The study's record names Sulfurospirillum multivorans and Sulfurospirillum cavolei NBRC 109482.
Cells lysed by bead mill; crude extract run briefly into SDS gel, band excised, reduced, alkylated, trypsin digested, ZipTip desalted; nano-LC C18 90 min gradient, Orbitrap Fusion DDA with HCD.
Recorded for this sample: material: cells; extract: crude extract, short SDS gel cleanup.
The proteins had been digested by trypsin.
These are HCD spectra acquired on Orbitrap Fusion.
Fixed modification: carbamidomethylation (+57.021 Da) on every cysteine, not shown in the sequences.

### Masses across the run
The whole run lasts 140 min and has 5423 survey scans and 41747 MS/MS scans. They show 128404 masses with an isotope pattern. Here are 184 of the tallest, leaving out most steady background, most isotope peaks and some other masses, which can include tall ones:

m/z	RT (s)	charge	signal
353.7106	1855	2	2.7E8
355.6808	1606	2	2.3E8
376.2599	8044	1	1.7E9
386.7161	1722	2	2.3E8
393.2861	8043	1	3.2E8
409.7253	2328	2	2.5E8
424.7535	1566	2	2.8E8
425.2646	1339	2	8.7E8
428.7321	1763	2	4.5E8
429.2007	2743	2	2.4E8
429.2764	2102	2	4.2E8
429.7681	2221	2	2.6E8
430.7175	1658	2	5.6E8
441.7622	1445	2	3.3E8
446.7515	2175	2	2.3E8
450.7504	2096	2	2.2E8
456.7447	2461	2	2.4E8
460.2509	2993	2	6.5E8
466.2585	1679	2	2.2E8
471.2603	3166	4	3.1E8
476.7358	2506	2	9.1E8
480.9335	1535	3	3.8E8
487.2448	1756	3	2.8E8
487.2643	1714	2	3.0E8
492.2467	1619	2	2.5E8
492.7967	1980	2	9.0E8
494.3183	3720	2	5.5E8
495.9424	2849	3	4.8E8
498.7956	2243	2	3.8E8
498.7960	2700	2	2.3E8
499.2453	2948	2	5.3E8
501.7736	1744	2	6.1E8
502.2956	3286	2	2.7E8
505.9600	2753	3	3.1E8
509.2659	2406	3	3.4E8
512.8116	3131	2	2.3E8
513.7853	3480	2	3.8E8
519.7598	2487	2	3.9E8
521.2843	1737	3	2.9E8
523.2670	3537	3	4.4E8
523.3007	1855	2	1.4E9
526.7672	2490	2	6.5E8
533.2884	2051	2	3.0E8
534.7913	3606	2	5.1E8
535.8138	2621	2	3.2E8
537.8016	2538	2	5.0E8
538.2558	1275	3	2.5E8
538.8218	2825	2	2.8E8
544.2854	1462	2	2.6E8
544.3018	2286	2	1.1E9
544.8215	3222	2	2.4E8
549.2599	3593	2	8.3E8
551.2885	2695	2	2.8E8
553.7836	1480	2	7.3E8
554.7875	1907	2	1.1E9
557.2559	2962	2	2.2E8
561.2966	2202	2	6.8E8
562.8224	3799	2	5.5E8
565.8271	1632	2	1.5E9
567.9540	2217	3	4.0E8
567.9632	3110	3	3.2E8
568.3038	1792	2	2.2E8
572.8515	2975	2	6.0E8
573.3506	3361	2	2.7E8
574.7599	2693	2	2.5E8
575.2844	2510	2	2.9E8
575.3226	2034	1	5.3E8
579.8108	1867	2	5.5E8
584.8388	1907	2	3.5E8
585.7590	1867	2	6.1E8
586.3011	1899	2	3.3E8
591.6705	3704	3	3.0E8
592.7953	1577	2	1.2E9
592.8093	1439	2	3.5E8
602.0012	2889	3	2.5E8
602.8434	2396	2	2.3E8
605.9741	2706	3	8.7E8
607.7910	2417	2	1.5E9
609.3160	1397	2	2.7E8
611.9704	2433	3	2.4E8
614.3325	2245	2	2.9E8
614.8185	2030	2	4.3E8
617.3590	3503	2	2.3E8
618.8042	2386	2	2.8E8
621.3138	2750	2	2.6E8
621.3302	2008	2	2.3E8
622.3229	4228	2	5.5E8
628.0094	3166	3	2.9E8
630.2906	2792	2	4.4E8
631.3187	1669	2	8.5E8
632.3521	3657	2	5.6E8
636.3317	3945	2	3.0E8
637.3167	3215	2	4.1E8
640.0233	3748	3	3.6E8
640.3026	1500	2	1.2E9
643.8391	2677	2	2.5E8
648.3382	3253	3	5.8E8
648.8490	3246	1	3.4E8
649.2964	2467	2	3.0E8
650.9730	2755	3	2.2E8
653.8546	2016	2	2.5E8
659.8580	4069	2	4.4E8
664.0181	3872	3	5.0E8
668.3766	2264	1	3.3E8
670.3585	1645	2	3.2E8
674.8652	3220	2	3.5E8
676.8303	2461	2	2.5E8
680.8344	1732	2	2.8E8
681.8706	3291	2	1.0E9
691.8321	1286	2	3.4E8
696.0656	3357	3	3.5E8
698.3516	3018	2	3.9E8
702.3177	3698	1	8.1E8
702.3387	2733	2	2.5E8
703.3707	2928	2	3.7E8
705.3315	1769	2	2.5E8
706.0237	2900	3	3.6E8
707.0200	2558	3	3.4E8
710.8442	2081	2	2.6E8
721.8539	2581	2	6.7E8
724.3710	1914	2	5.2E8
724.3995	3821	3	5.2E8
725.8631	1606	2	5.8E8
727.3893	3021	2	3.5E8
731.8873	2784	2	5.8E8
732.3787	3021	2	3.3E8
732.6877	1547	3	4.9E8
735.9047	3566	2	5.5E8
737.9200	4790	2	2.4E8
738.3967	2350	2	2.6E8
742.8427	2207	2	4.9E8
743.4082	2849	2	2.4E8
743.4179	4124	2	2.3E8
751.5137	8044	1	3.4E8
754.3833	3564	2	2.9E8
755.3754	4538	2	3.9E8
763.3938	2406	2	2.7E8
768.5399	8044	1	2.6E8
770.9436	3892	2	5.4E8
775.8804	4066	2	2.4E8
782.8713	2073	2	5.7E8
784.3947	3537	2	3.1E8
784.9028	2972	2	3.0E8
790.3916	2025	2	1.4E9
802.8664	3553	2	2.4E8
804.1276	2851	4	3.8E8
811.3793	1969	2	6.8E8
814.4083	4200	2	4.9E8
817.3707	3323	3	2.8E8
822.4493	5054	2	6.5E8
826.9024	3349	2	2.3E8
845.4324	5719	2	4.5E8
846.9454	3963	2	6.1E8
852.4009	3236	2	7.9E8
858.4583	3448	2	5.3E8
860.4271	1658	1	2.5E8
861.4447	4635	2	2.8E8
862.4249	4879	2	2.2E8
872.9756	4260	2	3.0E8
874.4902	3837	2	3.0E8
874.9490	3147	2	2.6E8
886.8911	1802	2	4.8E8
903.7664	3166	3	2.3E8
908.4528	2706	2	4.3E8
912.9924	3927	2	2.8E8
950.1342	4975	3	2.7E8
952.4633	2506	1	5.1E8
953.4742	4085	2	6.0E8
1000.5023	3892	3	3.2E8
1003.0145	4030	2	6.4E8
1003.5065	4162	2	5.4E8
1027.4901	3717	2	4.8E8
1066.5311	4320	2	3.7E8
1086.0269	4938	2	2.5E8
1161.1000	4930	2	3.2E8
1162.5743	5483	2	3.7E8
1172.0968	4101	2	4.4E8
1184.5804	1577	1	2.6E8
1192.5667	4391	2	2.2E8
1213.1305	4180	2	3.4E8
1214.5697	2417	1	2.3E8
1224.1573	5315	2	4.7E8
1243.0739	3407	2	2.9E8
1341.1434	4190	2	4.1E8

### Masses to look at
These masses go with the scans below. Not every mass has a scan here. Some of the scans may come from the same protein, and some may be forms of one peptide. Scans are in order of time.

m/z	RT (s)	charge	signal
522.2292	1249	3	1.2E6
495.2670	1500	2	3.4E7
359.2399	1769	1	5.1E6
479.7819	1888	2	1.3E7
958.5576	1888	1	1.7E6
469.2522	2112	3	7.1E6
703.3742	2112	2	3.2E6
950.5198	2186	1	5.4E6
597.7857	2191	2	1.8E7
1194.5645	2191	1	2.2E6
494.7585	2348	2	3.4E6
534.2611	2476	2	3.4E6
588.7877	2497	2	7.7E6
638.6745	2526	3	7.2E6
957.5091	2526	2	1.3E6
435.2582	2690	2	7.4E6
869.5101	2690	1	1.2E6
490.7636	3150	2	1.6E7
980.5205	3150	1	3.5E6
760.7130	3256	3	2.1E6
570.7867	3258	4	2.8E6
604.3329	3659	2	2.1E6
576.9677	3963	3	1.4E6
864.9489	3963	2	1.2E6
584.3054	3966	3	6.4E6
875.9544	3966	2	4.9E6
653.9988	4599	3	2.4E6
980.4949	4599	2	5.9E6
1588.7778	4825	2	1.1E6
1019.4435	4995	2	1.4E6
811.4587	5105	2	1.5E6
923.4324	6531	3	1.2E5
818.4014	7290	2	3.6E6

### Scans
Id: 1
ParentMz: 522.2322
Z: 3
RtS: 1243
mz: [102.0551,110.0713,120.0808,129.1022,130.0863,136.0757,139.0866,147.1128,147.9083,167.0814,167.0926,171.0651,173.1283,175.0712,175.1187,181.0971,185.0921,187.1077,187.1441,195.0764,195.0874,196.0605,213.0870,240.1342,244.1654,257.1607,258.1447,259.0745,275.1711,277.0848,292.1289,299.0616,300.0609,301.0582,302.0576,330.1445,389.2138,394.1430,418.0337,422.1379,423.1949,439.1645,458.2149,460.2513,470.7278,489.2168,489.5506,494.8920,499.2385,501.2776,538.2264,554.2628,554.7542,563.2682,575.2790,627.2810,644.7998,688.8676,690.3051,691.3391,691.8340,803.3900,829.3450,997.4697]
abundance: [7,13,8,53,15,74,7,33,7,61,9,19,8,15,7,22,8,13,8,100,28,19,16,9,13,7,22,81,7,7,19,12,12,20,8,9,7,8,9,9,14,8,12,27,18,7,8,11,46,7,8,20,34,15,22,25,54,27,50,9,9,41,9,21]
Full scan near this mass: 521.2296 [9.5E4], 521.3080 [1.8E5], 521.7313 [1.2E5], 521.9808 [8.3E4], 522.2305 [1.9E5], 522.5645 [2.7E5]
Best match: EM[Oxidation]YQGHIDDANQK (0.90)
From: Uncharacterized protein (SMUL_1720, A0AA86DZX3)
Interpreted peaks: 102.0551 a1, 110.0713 imm H, 129.1022 y1-H2O, 130.0863 y1-NH3, 136.0757 imm Y, 147.1128 y1, 167.0926 internal GH-CO, 195.0874 internal GH, 213.0870 b2-CH4SO, 257.1607 y2-H2O, 258.1447 y2-NH3, 259.0745 b2-H2O, 275.1711 y2, 277.0848 b2, 292.1289 internal YQ, 389.2138 y3, 422.1379 b3-H2O, 439.1645 internal M[Oxidation]YQ, 460.2513 y4, 470.7278 y8^2+, 499.2385 y9^2+, 554.2628 y10-H2O^2+, 554.7542 y10-NH3^2+, 563.2682 y10^2+, 575.2790 y5, 644.7998 y11^2+, 690.3051 y6, 803.3900 y7, 997.4697 y9

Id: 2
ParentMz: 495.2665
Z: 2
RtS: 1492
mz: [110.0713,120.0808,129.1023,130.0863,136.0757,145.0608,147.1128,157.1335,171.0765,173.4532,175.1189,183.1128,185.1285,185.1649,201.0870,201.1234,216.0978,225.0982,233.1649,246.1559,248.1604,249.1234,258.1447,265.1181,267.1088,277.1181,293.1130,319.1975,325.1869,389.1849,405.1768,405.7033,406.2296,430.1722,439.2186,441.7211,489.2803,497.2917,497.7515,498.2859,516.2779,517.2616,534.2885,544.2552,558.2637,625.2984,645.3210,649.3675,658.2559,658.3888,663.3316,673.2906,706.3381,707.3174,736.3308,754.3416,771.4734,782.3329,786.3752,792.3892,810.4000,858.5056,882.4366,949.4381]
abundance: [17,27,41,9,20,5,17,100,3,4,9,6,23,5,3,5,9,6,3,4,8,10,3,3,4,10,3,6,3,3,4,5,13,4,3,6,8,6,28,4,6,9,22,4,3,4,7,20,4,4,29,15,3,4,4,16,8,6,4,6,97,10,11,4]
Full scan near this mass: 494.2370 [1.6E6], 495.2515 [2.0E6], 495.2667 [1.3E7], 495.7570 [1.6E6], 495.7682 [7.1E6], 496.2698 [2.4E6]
Best match: unassigned

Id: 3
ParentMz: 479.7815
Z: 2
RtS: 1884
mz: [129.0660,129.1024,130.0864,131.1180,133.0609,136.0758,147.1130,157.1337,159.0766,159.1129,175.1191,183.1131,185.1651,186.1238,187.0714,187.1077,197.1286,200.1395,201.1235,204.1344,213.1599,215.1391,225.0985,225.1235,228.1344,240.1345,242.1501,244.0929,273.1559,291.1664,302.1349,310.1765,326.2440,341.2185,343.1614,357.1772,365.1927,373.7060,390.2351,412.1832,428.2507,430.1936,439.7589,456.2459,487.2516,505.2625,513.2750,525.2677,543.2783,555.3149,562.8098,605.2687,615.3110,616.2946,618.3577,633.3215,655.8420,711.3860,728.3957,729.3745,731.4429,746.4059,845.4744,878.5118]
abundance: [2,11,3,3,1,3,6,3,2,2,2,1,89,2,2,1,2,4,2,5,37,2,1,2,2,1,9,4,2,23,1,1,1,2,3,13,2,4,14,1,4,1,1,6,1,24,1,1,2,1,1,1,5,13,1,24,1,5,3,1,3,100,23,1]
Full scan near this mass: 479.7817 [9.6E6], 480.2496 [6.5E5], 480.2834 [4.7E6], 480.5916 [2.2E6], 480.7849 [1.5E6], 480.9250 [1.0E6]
Best match: IVLQDVSGK (0.99)
From: Thiol-disulfide oxidoreductase ResA-like protein (SMUL_1122, A0AA86AMX0)
Interpreted peaks: 129.1024 y1-H2O, 130.0864 y1-NH3, 147.1130 y1, 185.1651 a2, 186.1238 y2-H2O, 187.1077 y2-NH3, 204.1344 y2, 213.1599 b2, 242.1501 internal LQ, 244.0929 internal QD, 273.1559 y3-H2O, 291.1664 y3, 302.1349 internal DVS, 326.2440 b3, 341.2185 internal VLQ, 343.1614 internal QDV, 357.1772 internal LQD, 365.1927 y7-NH3^2+, 373.7060 y7^2+, 390.2351 y4, 430.1936 internal QDVS, 456.2459 internal VLQD, 487.2516 y5-H2O, 505.2625 y5, 615.3110 y6-H2O, 616.2946 y6-NH3, 633.3215 y6, 728.3957 y7-H2O, 729.3745 y7-NH3, 746.4059 y7, 845.4744 y8

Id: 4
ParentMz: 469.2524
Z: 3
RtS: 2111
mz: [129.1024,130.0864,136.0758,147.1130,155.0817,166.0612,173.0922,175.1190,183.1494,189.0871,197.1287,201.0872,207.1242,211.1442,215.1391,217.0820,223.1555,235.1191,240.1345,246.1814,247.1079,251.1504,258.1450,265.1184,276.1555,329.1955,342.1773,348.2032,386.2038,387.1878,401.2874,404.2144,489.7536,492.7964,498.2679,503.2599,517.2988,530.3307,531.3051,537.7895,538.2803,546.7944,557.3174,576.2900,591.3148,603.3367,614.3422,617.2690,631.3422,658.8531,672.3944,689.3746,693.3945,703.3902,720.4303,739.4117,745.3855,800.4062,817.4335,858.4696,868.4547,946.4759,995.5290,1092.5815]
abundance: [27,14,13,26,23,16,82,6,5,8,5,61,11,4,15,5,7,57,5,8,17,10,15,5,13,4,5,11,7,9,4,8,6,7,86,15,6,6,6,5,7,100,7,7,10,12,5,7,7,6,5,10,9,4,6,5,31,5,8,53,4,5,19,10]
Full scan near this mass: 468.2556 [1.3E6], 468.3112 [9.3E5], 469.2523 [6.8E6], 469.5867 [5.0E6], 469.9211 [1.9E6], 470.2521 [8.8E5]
Best match: AEIPHLNNLQEK (0.99)
From: Thiol-disulfide oxidoreductase ResA-like protein (SMUL_1122, A0AA86AMX0)
Interpreted peaks: 129.1024 y1-H2O, 130.0864 y1-NH3, 147.1130 y1, 173.0922 a2, 183.1494 internal IP-CO, 201.0872 b2, 207.1242 internal PH-CO, 211.1442 internal IP, 223.1555 internal HL-CO, 235.1191 internal PH, 251.1504 internal HL, 258.1450 y2-H2O, 276.1555 y2, 342.1773 internal LNN, 348.2032 internal IPH, 386.2038 y3-H2O, 387.1878 y3-NH3, 404.2144 y3, 489.7536 y8-NH3^2+, 498.2679 y8^2+, 517.2988 y4, 537.7895 y9-H2O^2+, 538.2803 y9-NH3^2+, 546.7944 y9^2+, 576.2900 internal PHLNN, 603.3367 y10^2+, 631.3422 y5, 658.8531 y11-H2O^2+, 689.3746 internal PHLNNL, 745.3855 y6, 858.4696 y7, 995.5290 y8, 1092.5815 y9

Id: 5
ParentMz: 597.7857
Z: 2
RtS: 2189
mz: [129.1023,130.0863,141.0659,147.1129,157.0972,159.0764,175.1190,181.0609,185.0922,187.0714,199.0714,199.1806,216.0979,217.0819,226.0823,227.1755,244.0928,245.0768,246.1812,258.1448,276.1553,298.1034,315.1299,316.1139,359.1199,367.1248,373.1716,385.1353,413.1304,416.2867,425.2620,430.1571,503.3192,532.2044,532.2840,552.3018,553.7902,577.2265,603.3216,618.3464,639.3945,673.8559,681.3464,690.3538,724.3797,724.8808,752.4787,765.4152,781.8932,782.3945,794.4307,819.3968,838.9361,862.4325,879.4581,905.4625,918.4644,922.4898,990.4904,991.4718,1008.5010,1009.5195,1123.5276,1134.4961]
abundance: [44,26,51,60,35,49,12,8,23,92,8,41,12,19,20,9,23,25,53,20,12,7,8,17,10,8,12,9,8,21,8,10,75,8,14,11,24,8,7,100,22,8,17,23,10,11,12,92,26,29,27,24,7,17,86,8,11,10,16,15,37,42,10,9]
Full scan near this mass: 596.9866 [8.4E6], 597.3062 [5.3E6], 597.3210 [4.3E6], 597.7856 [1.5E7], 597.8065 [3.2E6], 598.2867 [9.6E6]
Best match: ADENFDSGIVK (0.99)
From: dTDP-glucose 4,6-dehydratase (rfbB2, A0AA86AP28)
Interpreted peaks: 129.1023 y1-H2O, 130.0863 y1-NH3, 147.1129 y1, 159.0764 a2, 187.0714 b2, 216.0979 internal EN-CO, 217.0819 internal DE-CO, 226.0823 internal EN-H2O, 244.0928 internal EN, 245.0768 internal DE, 246.1812 y2, 258.1448 internal SGI, 298.1034 b3-H2O, 316.1139 b3, 359.1199 internal DEN, 373.1716 internal DSGI, 413.1304 b4-NH3, 416.2867 y4, 430.1571 b4, 503.3192 y5, 577.2265 b5, 618.3464 y6, 765.4152 y7, 862.4325 y8-NH3, 879.4581 y8, 990.4904 y9-H2O, 991.4718 y9-NH3, 1008.5010 y9, 1123.5276 y10

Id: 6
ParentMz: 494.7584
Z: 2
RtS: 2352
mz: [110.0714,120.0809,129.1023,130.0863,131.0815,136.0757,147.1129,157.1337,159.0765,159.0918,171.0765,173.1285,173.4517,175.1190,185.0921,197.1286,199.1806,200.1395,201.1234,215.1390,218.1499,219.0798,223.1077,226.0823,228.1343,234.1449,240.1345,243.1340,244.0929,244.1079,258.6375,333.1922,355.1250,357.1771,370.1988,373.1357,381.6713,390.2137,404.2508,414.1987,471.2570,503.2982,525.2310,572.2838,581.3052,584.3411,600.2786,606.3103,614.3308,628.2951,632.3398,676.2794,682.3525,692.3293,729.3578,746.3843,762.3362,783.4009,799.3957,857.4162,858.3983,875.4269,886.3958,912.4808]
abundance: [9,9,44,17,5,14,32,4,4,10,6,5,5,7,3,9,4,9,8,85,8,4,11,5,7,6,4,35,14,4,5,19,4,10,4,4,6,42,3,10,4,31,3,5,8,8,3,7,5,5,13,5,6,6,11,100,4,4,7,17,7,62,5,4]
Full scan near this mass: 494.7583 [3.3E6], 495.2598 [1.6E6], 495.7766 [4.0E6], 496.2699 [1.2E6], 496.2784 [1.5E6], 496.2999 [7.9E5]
Best match: LENELGWK (0.99)
From: dTDP-glucose 4,6-dehydratase (rfbB2, A0AA86AP28)
Interpreted peaks: 129.1023 y1-H2O, 130.0863 y1-NH3, 147.1129 y1, 159.0918 imm W, 215.1390 a2, 226.0823 internal EN-H2O, 243.1340 b2, 244.0929 internal EN, 244.1079 internal GW, 333.1922 y2, 355.1250 internal ENE-H2O, 357.1771 b3, 373.1357 internal ENE, 390.2137 y3, 414.1987 internal NELG, 503.2982 y4, 614.3308 y5-H2O, 632.3398 y5, 729.3578 y6-NH3, 746.3843 y6, 857.4162 y7-H2O, 858.3983 y7-NH3, 875.4269 y7

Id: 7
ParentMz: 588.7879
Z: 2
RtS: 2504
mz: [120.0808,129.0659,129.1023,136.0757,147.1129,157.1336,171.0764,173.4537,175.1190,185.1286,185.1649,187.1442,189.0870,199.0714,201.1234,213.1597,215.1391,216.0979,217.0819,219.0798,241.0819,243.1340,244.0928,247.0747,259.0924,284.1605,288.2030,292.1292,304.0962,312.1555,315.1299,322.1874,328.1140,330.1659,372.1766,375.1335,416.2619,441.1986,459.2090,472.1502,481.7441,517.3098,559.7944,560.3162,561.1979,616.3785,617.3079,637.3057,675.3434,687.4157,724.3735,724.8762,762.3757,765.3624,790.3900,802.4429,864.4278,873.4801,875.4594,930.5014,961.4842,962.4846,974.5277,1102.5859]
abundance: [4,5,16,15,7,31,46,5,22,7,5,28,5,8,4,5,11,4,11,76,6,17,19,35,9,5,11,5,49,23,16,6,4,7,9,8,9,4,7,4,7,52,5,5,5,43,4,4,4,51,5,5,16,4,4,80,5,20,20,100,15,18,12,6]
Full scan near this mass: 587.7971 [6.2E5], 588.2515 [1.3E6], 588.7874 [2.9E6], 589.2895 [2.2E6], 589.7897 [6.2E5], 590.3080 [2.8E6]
Best match: DMGADAVTQIR (0.99)
From: Uncharacterized protein (SMUL_1720, A0AA86DZX3)
Interpreted peaks: 129.0659 internal GA, 175.1190 y1, 201.1234 internal VT, 219.0798 a2, 244.0928 internal GAD, 247.0747 b2, 288.2030 y2, 304.0962 b3, 315.1299 internal GADA, 375.1335 b4, 416.2619 y3, 472.1502 b5-H2O, 517.3098 y4, 561.1979 b6, 616.3785 y5, 687.4157 y6, 802.4429 y7, 873.4801 y8, 930.5014 y9
Apparently also in the isolation window: AINEAYQVLSDEQKR [z=3] - 185.1286 b2, 560.3162 y4, 675.3434 y5, 762.3757 y6, 875.4594 y7, 974.5277 y8, 1102.5859 y9

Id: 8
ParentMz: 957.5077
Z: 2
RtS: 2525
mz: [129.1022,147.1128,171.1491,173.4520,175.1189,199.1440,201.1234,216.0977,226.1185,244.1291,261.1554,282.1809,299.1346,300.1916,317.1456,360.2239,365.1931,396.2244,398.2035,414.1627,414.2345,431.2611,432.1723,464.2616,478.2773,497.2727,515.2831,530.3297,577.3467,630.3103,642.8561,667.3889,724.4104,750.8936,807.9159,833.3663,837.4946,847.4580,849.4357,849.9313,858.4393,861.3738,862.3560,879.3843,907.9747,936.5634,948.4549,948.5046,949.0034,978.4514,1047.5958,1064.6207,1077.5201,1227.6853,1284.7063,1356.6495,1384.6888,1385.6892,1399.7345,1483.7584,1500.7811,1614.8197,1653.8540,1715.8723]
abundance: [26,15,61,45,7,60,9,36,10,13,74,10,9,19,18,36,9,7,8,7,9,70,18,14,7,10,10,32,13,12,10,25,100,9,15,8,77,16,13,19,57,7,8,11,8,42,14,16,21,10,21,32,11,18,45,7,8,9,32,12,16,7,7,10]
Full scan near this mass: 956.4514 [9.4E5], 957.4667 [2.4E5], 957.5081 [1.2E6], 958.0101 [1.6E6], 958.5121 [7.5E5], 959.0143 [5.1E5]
Best match: VVTNTDGYQVIGHVAVNK (0.99)
From: Uncharacterized protein (SMUL_1720, A0AA86DZX3)
Interpreted peaks: 129.1022 y1-H2O, 147.1128 y1, 171.1491 a2, 199.1440 b2, 201.1234 internal VT, 216.0977 internal TN, 244.1291 y2-NH3, 261.1554 y2, 282.1809 b3-H2O, 299.1346 internal TNT-H2O, 300.1916 b3, 317.1456 internal TNT, 360.2239 y3, 365.1931 internal GHVA, 396.2244 b4-H2O, 414.2345 b4, 431.2611 y4, 432.1723 internal TNTD, 497.2727 b5-H2O, 515.2831 b5, 530.3297 y5, 630.3103 b6, 642.8561 y12^2+, 667.3889 y6, 724.4104 y7, 750.8936 y14^2+, 807.9159 y15^2+, 833.3663 b8-NH3, 837.4946 y8, 849.4357 y16-H2O^2+, 849.9313 y16-NH3^2+, 858.4393 y16^2+, 907.9747 y17^2+, 936.5634 y9, 948.5046 p-H2O^2+, 949.0034 p-NH3^2+, 978.4514 b9, 1047.5958 y10-NH3, 1064.6207 y10, 1077.5201 b10, 1227.6853 y11, 1284.7063 y12, 1384.6888 b13, 1385.6892 b13 13C, 1399.7345 y13, 1483.7584 b14, 1500.7811 y14, 1614.8197 y15, 1653.8540 b16, 1715.8723 y16

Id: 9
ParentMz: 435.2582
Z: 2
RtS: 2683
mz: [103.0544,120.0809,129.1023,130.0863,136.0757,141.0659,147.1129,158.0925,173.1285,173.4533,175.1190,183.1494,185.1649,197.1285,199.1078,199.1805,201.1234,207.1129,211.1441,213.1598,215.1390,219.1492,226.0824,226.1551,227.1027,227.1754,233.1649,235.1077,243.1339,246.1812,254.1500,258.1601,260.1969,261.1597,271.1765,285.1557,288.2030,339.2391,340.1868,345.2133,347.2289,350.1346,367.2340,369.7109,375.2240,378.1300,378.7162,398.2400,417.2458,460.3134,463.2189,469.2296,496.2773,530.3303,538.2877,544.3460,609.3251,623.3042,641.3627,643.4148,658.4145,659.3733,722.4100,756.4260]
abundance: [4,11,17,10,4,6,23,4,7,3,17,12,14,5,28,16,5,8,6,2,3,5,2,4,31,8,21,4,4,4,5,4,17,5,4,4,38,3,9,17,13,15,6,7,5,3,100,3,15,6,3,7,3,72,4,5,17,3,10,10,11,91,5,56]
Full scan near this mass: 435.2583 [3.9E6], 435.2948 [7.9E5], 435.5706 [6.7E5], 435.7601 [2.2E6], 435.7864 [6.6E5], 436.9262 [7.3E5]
Best match: LPELEIR (0.99)
From: Biopolymer transport protein ExbD-like (SMUL_0690, A0AA86AKK1)
Interpreted peaks: 158.0925 y1-NH3, 175.1190 y1, 183.1494 a2, 199.1078 internal PE-CO, 211.1441 b2, 215.1390 internal EL-CO, 227.1027 internal PE, 243.1339 internal EL, 271.1765 y2-NH3, 288.2030 y2, 340.1868 b3, 369.7109 y6-H2O^2+, 378.7162 y6^2+, 417.2458 y3, 469.2296 internal PELE, 530.3303 y4, 641.3627 y5-H2O, 659.3733 y5, 756.4260 y6

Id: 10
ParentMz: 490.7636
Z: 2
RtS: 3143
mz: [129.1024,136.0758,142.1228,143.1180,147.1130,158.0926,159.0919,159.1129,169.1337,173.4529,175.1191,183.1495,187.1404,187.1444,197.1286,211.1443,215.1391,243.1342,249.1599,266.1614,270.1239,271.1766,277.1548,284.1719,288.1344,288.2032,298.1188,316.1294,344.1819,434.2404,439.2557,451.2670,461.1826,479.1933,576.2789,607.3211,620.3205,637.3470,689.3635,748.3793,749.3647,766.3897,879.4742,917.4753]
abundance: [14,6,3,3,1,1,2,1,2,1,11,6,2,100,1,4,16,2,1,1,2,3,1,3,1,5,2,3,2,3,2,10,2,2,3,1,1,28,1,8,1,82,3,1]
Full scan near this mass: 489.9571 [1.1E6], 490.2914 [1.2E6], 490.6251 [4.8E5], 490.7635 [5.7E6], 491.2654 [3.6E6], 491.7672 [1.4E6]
Best match: TIEWYLR (0.99)
From: dTDP-glucose 4,6-dehydratase (rfbB2, A0AA86AP28)
Interpreted peaks: 136.0758 imm Y, 158.0926 y1-NH3, 159.0919 imm W, 175.1191 y1, 187.1444 a2, 197.1286 b2-H2O, 215.1391 b2, 243.1342 internal IE, 249.1599 internal YL-CO, 271.1766 y2-NH3, 277.1548 internal YL, 288.1344 internal EW-CO, 288.2032 y2, 298.1188 internal EW-H2O, 316.1294 internal EW, 344.1819 b3, 434.2404 y3-NH3, 451.2670 y3, 461.1826 internal EWY-H2O, 479.1933 internal EWY, 620.3205 y4-NH3, 637.3470 y4, 748.3793 y5-H2O, 749.3647 y5-NH3, 766.3897 y5, 879.4742 y6

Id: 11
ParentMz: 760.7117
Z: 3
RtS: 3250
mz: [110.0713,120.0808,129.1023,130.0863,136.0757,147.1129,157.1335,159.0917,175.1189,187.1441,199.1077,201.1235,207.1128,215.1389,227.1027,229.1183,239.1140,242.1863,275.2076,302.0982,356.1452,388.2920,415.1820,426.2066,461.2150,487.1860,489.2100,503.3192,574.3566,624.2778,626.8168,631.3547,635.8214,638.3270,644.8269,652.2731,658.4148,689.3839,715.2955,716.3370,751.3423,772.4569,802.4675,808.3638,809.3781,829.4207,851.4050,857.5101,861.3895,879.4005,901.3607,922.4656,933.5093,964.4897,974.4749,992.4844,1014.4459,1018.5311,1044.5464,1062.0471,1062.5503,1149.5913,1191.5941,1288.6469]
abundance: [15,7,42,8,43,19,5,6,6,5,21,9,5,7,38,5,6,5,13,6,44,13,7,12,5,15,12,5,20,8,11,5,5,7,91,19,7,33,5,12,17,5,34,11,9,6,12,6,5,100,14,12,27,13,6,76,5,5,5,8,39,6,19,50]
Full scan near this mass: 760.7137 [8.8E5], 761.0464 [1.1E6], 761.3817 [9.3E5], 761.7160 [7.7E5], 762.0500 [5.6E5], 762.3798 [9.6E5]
Best match: YSTHYVGAIPEEMIDADIKK (0.99)
From: Thiol-disulfide oxidoreductase ResA-like protein (SMUL_1122, A0AA86AMX0)
Interpreted peaks: 110.0713 imm H, 129.1023 y1-H2O, 130.0863 y1-NH3, 136.0757 imm Y, 147.1129 y1, 199.1077 internal PE-CO, 201.1235 internal ID-CO, 227.1027 internal PE, 229.1183 internal ID, 239.1140 internal TH, 242.1863 internal IK, 275.2076 y2, 302.0982 internal DAD, 356.1452 internal PEE, 388.2920 y3, 415.1820 internal IDAD, 461.2150 a4, 487.1860 internal PEEM, 489.2100 b4, 503.3192 y4, 574.3566 y5, 624.2778 a5, 635.8214 y11-H2O^2+, 644.8269 y11^2+, 652.2731 b5, 689.3839 y6, 715.2955 internal PEEMID, 751.3423 b6, 802.4675 y7, 808.3638 b7, 851.4050 a8, 861.3895 b8-H2O, 879.4005 b8, 933.5093 y8, 964.4897 a9, 974.4749 b9-H2O, 992.4844 b9, 1044.5464 y9-H2O, 1062.5503 y9, 1191.5941 y10, 1288.6469 y11

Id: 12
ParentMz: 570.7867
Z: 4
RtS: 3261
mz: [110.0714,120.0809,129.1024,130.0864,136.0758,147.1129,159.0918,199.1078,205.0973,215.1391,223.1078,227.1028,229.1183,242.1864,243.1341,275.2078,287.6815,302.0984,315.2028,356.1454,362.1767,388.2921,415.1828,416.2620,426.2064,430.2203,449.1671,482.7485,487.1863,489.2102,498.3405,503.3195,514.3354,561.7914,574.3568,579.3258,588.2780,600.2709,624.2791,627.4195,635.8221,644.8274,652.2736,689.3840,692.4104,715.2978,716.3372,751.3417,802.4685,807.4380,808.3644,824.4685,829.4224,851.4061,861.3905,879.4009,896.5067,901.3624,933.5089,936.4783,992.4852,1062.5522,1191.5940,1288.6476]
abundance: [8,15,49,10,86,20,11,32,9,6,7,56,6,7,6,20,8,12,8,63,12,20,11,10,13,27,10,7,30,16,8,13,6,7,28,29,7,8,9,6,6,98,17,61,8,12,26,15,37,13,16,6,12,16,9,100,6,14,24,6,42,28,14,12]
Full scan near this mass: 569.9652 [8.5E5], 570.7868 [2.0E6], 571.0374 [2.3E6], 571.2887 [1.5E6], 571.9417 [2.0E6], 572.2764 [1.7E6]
Same neutral mass as scan 11, at another charge and at about the same time. Shared peaks include that scan's y5, y6, y7, y8, y9, y10, y11 and y11^2+.
Best match: YSTHYVGAIPEEMIDADIKK (0.99)
From: Thiol-disulfide oxidoreductase ResA-like protein (SMUL_1122, A0AA86AMX0)
Interpreted peaks: 110.0714 imm H, 129.1024 y1-H2O, 130.0864 y1-NH3, 136.0758 imm Y, 147.1129 y1, 199.1078 internal PE-CO, 223.1078 a2, 227.1028 internal PE, 229.1183 internal ID, 242.1864 internal IK, 275.2078 y2, 287.6815 y5^2+, 302.0984 internal DAD, 356.1454 internal PEE, 388.2921 y3, 415.1828 internal IDAD, 430.2203 y11^3+, 487.1863 internal PEEM, 489.2102 b4, 503.3195 y4, 574.3568 y5, 600.2709 internal PEEMI, 624.2791 a5, 635.8221 y11-H2O^2+, 644.8274 y11^2+, 652.2736 b5, 689.3840 y6, 715.2978 internal PEEMID, 751.3417 b6, 802.4685 y7, 808.3644 b7, 851.4061 a8, 861.3905 b8-H2O, 879.4009 b8, 933.5089 y8, 992.4852 b9, 1062.5522 y9, 1191.5940 y10, 1288.6476 y11

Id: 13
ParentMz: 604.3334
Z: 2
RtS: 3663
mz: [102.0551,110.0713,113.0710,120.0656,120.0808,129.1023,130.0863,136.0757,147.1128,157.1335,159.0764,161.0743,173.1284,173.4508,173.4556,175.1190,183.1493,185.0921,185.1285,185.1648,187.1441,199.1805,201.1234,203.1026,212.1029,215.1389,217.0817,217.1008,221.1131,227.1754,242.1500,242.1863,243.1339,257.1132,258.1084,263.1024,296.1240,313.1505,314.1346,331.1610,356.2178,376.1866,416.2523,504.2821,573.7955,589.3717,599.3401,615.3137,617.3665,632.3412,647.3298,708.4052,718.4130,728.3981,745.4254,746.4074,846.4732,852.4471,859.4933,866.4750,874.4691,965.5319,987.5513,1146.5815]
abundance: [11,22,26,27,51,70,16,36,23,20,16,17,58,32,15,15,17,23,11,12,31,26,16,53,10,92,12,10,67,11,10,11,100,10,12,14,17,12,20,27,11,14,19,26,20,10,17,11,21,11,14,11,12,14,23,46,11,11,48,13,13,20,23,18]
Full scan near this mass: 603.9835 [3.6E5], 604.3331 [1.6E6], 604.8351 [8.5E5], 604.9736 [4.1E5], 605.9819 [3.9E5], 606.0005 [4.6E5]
Best match: IEIKDFIQTT (0.99)
From: FMN-binding protein (SMUL_1269, A0AA86AKM2)
Interpreted peaks: 102.0551 y1-H2O, 120.0656 y1, 120.0808 imm F, 203.1026 y2-H2O, 215.1389 a2, 221.1131 y2, 242.1500 internal IQ, 242.1863 internal IK, 243.1339 b2, 263.1024 internal DF, 331.1610 y3-H2O, 356.2178 b3, 376.1866 internal DFI, 504.2821 internal IKDF, 599.3401 b5, 718.4130 a6, 728.3981 b6-H2O, 746.4074 b6, 852.4471 y7, 859.4933 b7, 965.5319 y8, 987.5513 b8

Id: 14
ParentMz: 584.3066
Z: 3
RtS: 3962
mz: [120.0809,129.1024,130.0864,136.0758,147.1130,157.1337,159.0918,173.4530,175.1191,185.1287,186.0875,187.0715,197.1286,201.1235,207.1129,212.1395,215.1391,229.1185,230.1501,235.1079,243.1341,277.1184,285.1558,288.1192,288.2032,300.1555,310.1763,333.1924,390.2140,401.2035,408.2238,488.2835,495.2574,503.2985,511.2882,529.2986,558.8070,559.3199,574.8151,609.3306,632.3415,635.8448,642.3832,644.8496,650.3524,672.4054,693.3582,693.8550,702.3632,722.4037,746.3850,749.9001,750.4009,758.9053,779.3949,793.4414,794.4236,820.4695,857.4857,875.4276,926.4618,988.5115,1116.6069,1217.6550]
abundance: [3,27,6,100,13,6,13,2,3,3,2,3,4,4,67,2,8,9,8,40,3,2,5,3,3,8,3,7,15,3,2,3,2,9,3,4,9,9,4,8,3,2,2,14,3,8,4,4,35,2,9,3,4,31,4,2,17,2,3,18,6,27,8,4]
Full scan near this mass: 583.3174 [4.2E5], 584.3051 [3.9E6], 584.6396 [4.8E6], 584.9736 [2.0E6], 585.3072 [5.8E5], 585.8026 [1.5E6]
Compared with scan 6, this peptide measures about 762.40 Da heavier. The peaks in common include scan 6's y1, y2, y3, y4, y5, y6 and y7.
Best match: YAIDATKLENELGWK (0.99)
From: dTDP-glucose 4,6-dehydratase (rfbB2, A0AA86AP28)
Interpreted peaks: 129.1024 y1-H2O, 130.0864 y1-NH3, 136.0758 imm Y, 147.1130 y1, 157.1337 internal AI-CO, 159.0918 imm W, 185.1287 internal AI, 187.0715 internal DA, 201.1235 internal ID-CO, 207.1129 a2, 212.1395 internal TK-H2O, 229.1185 internal ID, 230.1501 internal TK, 235.1079 b2, 288.1192 internal DAT, 300.1555 internal AID, 333.1924 y2, 390.2140 y3, 401.2035 internal IDAT, 503.2985 y4, 558.8070 y9^2+, 609.3306 y10^2+, 632.3415 y5, 635.8448 y11-H2O^2+, 644.8496 y11^2+, 693.3582 y12-H2O^2+, 693.8550 y12-NH3^2+, 702.3632 y12^2+, 746.3850 y6, 749.9001 y13-H2O^2+, 750.4009 y13-H2O^2+ 13C, 758.9053 y13^2+, 794.4236 y14^2+, 875.4276 y7, 988.5115 y8, 1116.6069 y9, 1217.6550 y10
Apparently also in the isolation window: EIFEELFNK [z=2] - 243.1341 b2, 408.2238 y3, 650.3524 y5, 779.3949 y6, 926.4618 y7

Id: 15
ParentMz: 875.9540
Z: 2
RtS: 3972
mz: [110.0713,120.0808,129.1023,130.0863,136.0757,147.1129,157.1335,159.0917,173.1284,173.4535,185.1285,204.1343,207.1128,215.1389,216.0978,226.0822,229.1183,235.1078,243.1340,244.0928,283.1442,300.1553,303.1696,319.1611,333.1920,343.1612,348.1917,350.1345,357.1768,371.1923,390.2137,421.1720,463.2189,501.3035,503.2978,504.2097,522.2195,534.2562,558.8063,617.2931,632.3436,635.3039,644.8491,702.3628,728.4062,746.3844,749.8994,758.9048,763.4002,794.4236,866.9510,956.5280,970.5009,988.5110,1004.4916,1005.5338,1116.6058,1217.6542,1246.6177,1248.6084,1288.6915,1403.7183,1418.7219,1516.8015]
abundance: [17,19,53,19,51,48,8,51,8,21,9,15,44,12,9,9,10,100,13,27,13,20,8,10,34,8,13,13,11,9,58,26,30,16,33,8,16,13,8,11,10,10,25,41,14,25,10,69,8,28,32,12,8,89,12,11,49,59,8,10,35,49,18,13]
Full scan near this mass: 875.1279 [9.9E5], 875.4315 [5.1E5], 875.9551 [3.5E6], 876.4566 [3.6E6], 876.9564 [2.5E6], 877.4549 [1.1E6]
Same neutral mass as scan 14, in a different charge state and at about the same time. Shared peaks include that scan's y8, y9, y9^2+, y10, y11^2+, y12^2+, y13^2+ and y14^2+.
Best match: YAIDATKLENELGWK (0.99)
From: dTDP-glucose 4,6-dehydratase (rfbB2, A0AA86AP28)
Interpreted peaks: 129.1023 y1-H2O, 130.0863 y1-NH3, 136.0757 imm Y, 147.1129 y1, 157.1335 internal AI-CO, 159.0917 imm W, 185.1285 internal AI, 207.1128 a2, 215.1389 internal LE-CO, 216.0978 internal EN-CO, 226.0822 internal EN-H2O, 229.1183 internal ID, 235.1078 b2, 243.1340 internal LE, 244.0928 internal EN, 300.1553 internal AID, 333.1920 y2, 348.1917 b3, 357.1768 internal LEN, 371.1923 internal AIDA, 390.2137 y3, 463.2189 b4, 503.2978 y4, 534.2562 b5, 558.8063 y9^2+, 617.2931 b6-H2O, 632.3436 y5, 635.3039 b6, 644.8491 y11^2+, 702.3628 y12^2+, 746.3844 y6, 749.8994 y13-H2O^2+, 758.9048 y13^2+, 763.4002 b7, 794.4236 y14^2+, 866.9510 p-H2O^2+, 970.5009 y8-H2O, 988.5110 y8, 1005.5338 b9, 1116.6058 y9, 1217.6542 y10, 1248.6084 b11, 1288.6915 y11, 1403.7183 y12, 1418.7219 b13, 1516.8015 y13

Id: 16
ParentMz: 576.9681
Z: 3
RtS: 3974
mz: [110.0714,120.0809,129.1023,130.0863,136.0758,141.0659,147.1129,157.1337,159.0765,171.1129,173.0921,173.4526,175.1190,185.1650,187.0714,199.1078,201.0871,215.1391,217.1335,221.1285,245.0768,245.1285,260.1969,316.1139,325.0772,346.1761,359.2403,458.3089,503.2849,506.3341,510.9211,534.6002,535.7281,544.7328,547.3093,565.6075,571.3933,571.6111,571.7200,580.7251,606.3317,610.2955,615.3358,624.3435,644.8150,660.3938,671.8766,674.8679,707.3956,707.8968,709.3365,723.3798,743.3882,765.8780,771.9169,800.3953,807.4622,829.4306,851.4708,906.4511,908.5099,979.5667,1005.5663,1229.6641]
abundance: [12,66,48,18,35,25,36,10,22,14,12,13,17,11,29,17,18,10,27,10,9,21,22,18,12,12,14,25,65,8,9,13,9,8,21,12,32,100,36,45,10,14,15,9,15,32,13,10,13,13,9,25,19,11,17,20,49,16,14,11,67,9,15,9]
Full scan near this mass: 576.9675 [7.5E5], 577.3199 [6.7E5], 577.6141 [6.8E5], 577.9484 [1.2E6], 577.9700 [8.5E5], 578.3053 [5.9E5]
Best match: ADEALSYKDVMFVLK (0.99)
From: Biopolymer transport protein ExbD-like (SMUL_0690, A0AA86AKK1)
Interpreted peaks: 120.0809 imm F, 129.1023 y1-H2O, 130.0863 y1-NH3, 136.0758 imm Y, 147.1129 y1, 159.0765 a2, 187.0714 b2, 260.1969 y2, 316.1139 b3, 506.3341 y4, 606.3317 y10-H2O^2+, 615.3358 y10^2+, 671.8766 y11^2+, 707.3956 y12^2+, 707.8968 y12^2+ 13C, 771.9169 y13^2+, 829.4306 y14^2+, 851.4708 y7, 979.5667 y8, 1229.6641 y10

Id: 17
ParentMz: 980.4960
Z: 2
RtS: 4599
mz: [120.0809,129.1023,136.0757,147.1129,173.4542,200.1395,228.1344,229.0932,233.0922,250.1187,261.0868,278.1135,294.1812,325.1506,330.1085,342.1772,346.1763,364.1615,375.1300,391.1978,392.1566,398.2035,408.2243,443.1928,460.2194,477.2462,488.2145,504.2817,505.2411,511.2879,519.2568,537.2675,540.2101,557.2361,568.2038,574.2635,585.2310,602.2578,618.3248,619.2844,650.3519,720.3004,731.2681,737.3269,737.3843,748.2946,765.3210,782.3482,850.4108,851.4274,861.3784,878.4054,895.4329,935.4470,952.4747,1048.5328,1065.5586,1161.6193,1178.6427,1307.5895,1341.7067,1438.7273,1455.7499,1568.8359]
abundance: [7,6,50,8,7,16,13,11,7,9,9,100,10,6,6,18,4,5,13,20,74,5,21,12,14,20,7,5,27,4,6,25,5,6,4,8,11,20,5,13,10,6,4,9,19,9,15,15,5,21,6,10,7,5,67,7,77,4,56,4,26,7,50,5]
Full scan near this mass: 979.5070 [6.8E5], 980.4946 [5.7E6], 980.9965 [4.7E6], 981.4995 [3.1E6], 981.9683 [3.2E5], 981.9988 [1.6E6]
Best match: YNNINYIITNSIENFK (0.99)
From: Thiol-disulfide oxidoreductase ResA-like protein (SMUL_1122, A0AA86AMX0)
Interpreted peaks: 120.0809 imm F, 129.1023 y1-H2O, 136.0757 imm Y, 147.1129 y1, 200.1395 internal NI-CO, 228.1344 internal NI, 229.0932 internal NN, 250.1187 a2, 261.0868 b2-NH3, 278.1135 b2, 294.1812 y2, 342.1772 internal NNI, 364.1615 a3, 375.1300 b3-NH3, 391.1978 y3-NH3, 392.1566 b3, 408.2243 y3, 477.2462 a4, 488.2145 b4-NH3, 504.2817 internal INYI, 505.2411 b4, 519.2568 y4-H2O, 537.2675 y4, 602.2578 b5-NH3, 619.2844 b5, 650.3519 y5, 737.3843 y6, 765.3210 b6-NH3, 782.3482 b6, 851.4274 y7, 878.4054 b7-NH3, 895.4329 b7, 935.4470 y8-NH3, 952.4747 y8, 1048.5328 y9-NH3, 1065.5586 y9, 1161.6193 y10-NH3, 1178.6427 y10, 1341.7067 y11, 1438.7273 y12-NH3, 1455.7499 y12, 1568.8359 y13

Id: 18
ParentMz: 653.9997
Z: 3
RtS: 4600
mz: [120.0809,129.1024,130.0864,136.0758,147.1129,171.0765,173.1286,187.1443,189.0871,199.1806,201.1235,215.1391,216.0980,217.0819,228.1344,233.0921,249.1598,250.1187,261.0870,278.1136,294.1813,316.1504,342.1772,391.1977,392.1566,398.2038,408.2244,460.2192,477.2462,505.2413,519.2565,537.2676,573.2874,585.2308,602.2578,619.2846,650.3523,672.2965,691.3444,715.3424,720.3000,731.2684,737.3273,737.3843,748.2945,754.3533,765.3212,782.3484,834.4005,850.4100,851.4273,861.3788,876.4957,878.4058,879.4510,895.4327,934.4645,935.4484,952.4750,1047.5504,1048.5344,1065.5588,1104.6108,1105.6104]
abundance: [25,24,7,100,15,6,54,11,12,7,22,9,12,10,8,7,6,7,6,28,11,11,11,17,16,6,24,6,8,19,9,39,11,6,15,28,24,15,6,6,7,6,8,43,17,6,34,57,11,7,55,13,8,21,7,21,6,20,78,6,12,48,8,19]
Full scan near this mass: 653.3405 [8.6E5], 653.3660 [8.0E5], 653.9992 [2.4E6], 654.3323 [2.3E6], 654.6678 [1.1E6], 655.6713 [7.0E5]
The same neutral mass as scan 17, in a different charge state and at about the same time. The peaks in common include scan 17's y2, y3, y4, y5, y6, y7, y8 and y9.
Best match: YNNINYIITNSIENFK (0.99)
From: Thiol-disulfide oxidoreductase ResA-like protein (SMUL_1122, A0AA86AMX0)
Interpreted peaks: 120.0809 imm F, 129.1024 y1-H2O, 130.0864 y1-NH3, 136.0758 imm Y, 147.1129 y1, 173.1286 internal SI-CO, 187.1443 internal IT-CO, 201.1235 internal SI, 215.1391 internal IT, 216.0980 internal TN, 228.1344 internal NI, 250.1187 a2, 261.0870 b2-NH3, 278.1136 b2, 294.1813 y2, 342.1772 internal NNI, 391.1977 y3-NH3, 392.1566 b3, 408.2244 y3, 477.2462 a4, 505.2413 b4, 519.2565 y4-H2O, 537.2676 y4, 602.2578 b5-NH3, 619.2846 b5, 650.3523 y5, 737.3843 y6, 754.3533 a6, 765.3212 b6-NH3, 782.3484 b6, 834.4005 y7-NH3, 851.4273 y7, 878.4058 b7-NH3, 895.4327 b7, 934.4645 y8-H2O, 935.4484 y8-NH3, 952.4750 y8, 1047.5504 y9-H2O, 1048.5344 y9-NH3, 1065.5588 y9

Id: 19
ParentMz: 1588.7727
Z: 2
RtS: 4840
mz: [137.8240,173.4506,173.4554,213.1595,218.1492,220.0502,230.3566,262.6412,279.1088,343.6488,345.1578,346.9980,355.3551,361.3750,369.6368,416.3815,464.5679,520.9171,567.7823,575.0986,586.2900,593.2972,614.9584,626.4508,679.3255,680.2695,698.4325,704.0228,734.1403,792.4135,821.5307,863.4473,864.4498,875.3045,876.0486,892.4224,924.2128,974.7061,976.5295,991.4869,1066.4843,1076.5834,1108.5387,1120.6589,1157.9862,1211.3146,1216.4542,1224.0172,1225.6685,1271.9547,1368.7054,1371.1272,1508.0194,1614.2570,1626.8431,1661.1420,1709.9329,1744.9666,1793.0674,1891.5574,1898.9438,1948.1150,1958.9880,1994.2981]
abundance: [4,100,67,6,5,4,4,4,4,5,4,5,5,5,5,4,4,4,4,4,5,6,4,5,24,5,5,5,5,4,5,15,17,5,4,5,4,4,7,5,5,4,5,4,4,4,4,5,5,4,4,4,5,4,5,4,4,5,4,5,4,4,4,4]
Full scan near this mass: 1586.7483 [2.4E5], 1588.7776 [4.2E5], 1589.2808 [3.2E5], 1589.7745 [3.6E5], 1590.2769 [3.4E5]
Best match: no confident match

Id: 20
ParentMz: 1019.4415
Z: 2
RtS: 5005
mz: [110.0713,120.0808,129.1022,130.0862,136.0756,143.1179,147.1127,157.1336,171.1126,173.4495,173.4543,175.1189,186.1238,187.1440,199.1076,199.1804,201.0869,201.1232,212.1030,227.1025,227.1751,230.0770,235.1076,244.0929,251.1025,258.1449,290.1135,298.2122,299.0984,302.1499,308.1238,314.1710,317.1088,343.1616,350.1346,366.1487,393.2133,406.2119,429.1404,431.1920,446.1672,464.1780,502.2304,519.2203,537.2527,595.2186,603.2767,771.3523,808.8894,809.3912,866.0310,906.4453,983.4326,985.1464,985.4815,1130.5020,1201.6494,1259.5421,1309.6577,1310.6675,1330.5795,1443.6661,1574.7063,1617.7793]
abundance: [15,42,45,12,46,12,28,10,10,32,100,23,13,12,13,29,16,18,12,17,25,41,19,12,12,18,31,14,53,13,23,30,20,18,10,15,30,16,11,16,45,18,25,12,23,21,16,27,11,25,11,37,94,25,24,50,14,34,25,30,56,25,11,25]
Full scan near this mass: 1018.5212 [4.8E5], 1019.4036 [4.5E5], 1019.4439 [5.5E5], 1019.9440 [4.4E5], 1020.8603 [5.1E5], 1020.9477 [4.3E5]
Best match: NDSFMLAEFPDSFMMQK (0.99)
From: Biopolymer transport protein ExbD-like (SMUL_0690, A0AA86AKK1)
Interpreted peaks: 120.0808 imm F, 129.1022 y1-H2O, 130.0862 y1-NH3, 147.1127 y1, 230.0770 b2, 258.1449 y2-NH3, 299.0984 b3-H2O, 314.1710 internal LAE, 317.1088 b3, 350.1346 internal DSF, 366.1487 internal SFM, 406.2119 y3, 446.1672 b4-H2O, 464.1780 b4, 537.2527 y4, 595.2186 b5, 771.3523 y6, 983.4326 y8, 1130.5020 y9, 1259.5421 y10, 1330.5795 y11, 1443.6661 y12, 1574.7063 y13

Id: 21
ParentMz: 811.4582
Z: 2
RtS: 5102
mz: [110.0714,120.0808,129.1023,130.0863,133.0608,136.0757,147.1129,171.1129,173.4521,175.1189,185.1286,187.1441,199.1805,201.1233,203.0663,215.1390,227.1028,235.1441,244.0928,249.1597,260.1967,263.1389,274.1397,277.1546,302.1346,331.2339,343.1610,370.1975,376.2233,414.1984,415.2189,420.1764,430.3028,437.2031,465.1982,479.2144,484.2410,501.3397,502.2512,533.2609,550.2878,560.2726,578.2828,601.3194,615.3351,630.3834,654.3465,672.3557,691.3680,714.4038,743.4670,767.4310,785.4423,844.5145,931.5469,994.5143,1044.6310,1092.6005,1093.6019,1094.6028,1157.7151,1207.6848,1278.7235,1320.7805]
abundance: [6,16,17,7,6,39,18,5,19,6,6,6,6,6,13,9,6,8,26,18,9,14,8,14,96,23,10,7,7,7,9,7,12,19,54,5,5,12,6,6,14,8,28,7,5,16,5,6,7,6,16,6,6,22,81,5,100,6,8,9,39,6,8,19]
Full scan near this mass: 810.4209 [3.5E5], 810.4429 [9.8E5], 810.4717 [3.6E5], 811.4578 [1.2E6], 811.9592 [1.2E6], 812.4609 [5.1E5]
Best match: SDVYILSTIEAVALK (0.99)
From: Uncharacterized protein (SMUL_1720, A0AA86DZX3)
Interpreted peaks: 129.1023 y1-H2O, 130.0863 y1-NH3, 136.0757 imm Y, 147.1129 y1, 171.1129 internal AV, 185.1286 internal AL, 187.1441 internal TI-CO, 201.1233 internal LS, 203.0663 b2, 215.1390 internal TI, 235.1441 internal VY-CO, 249.1597 internal YI-CO, 260.1967 y2, 263.1389 internal VY, 274.1397 a3, 277.1546 internal YI, 302.1346 b3, 331.2339 y3, 376.2233 internal VYI, 415.2189 internal TIEA, 430.3028 y4, 437.2031 a4, 465.1982 b4, 501.3397 y5, 550.2878 a5, 560.2726 b5-H2O, 578.2828 b5, 630.3834 y6, 691.3680 b6, 743.4670 y7, 844.5145 y8, 931.5469 y9, 1044.6310 y10, 1157.7151 y11, 1320.7805 y12

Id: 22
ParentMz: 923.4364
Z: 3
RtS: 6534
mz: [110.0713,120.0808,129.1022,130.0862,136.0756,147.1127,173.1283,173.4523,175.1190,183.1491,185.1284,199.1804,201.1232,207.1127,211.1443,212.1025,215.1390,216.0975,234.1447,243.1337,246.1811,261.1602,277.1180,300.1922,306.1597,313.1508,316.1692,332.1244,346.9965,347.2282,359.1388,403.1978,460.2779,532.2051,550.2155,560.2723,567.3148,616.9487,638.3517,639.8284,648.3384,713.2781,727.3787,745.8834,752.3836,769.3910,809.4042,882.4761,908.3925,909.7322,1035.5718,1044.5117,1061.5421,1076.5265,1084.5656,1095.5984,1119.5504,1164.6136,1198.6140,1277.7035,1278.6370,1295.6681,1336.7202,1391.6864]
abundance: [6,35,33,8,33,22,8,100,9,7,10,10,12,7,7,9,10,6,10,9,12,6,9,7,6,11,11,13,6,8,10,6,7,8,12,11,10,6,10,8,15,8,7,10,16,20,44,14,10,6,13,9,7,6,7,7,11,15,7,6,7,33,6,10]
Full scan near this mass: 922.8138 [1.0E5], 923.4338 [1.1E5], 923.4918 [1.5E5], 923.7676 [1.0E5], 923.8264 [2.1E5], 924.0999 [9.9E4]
Best match: no reliable match
Part of the spectrum fits: IAMVGSSVSPSIFDVLEIIGYEDVVK [z=3] - 147.1127 y1, 185.1284 b2, 246.1811 y2, 316.1692 b3, 460.2779 y4, 752.3836 y6, 809.4042 y7, 1035.5718 y9, 1164.6136 y10, 1277.7035 y11, 1391.6864 b14

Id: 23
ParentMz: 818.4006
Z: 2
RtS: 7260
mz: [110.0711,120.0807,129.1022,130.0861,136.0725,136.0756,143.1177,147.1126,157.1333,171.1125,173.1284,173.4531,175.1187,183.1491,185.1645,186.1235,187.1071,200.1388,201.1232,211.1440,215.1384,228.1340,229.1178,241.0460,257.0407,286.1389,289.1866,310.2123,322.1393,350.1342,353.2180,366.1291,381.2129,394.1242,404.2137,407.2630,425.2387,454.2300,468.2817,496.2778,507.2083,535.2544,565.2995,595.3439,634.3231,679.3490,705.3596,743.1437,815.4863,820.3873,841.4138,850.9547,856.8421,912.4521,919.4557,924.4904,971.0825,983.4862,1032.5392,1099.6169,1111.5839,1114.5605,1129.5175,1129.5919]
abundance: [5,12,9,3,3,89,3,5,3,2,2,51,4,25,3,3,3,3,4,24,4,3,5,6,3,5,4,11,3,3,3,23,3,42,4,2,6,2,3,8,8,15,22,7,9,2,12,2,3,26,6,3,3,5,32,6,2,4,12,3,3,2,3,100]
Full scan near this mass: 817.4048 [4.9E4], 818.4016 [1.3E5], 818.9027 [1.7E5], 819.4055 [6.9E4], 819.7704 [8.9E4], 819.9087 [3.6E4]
Best match: no reliable match

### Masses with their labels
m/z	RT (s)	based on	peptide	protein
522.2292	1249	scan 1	EM[Oxidation]YQGHIDDANQK	Uncharacterized protein (A0AA86DZX3)
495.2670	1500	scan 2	not assigned	-
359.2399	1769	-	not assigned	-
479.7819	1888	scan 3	IVLQDVSGK	Thiol-disulfide oxidoreductase ResA-like protein (A0AA86AMX0)
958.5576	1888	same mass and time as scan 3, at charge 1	IVLQDVSGK	Thiol-disulfide oxidoreductase ResA-like protein (A0AA86AMX0)
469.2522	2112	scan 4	AEIPHLNNLQEK	Thiol-disulfide oxidoreductase ResA-like protein (A0AA86AMX0)
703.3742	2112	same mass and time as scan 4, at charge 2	AEIPHLNNLQEK	Thiol-disulfide oxidoreductase ResA-like protein (A0AA86AMX0)
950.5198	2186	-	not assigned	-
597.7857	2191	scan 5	ADENFDSGIVK	rfbB2
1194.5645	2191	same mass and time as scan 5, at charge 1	ADENFDSGIVK	rfbB2
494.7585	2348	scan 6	LENELGWK	rfbB2
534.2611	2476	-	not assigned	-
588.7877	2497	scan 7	DMGADAVTQIR	Uncharacterized protein (A0AA86DZX3)
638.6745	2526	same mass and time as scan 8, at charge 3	VVTNTDGYQVIGHVAVNK	Uncharacterized protein (A0AA86DZX3)
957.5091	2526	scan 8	VVTNTDGYQVIGHVAVNK	Uncharacterized protein (A0AA86DZX3)
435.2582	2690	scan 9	LPELEIR	Biopolymer transport protein ExbD-like (A0AA86AKK1)
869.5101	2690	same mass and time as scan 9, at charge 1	LPELEIR	Biopolymer transport protein ExbD-like (A0AA86AKK1)
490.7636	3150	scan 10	TIEWYLR	rfbB2
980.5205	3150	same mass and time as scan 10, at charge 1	TIEWYLR	rfbB2
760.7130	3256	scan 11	YSTHYVGAIPEEMIDADIKK	Thiol-disulfide oxidoreductase ResA-like protein (A0AA86AMX0)
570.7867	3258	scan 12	YSTHYVGAIPEEMIDADIKK	Thiol-disulfide oxidoreductase ResA-like protein (A0AA86AMX0)
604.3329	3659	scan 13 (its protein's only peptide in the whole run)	IEIKDFIQTT	FMN-binding protein (A0AA86AKM2) (rests on one peptide)
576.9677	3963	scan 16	ADEALSYKDVMFVLK	Biopolymer transport protein ExbD-like (A0AA86AKK1)
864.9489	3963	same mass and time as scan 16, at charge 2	ADEALSYKDVMFVLK	Biopolymer transport protein ExbD-like (A0AA86AKK1)
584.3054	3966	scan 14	YAIDATKLENELGWK	rfbB2
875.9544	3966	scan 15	YAIDATKLENELGWK	rfbB2
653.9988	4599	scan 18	YNNINYIITNSIENFK	Thiol-disulfide oxidoreductase ResA-like protein (A0AA86AMX0)
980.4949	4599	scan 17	YNNINYIITNSIENFK	Thiol-disulfide oxidoreductase ResA-like protein (A0AA86AMX0)
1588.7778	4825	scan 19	not assigned	-
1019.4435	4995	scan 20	NDSFMLAEFPDSFMMQK	Biopolymer transport protein ExbD-like (A0AA86AKK1)
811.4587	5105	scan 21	SDVYILSTIEAVALK	Uncharacterized protein (A0AA86DZX3)
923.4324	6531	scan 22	not assigned	-
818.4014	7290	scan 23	not assigned	-

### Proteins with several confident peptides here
- Scans 1, 7, 8 and 21: 4 peptides of Uncharacterized protein (SMUL_1720, A0AA86DZX3). These scans cover residues 4-21, 47-59, 70-80 and 90-104 of its 109 residues.
- Scans 3, 4, 11, 12, 17 and 18: 4 peptides of Thiol-disulfide oxidoreductase ResA-like protein (SMUL_1122, A0AA86AMX0). These scans cover residues 42-50, 85-96, 123-138 and 161-180 of its 182 residues.
- Scans 5, 6, 10, 14 and 15: 4 peptides of dTDP-glucose 4,6-dehydratase (rfbB2, A0AA86AP28). These scans cover residues 300-332 of its 335 residues.
- Scans 9, 16 and 20: 3 peptides of Biopolymer transport protein ExbD-like (SMUL_0690, A0AA86AKK1). These scans cover residues 54-60, 71-87 and 100-114 of its 130 residues.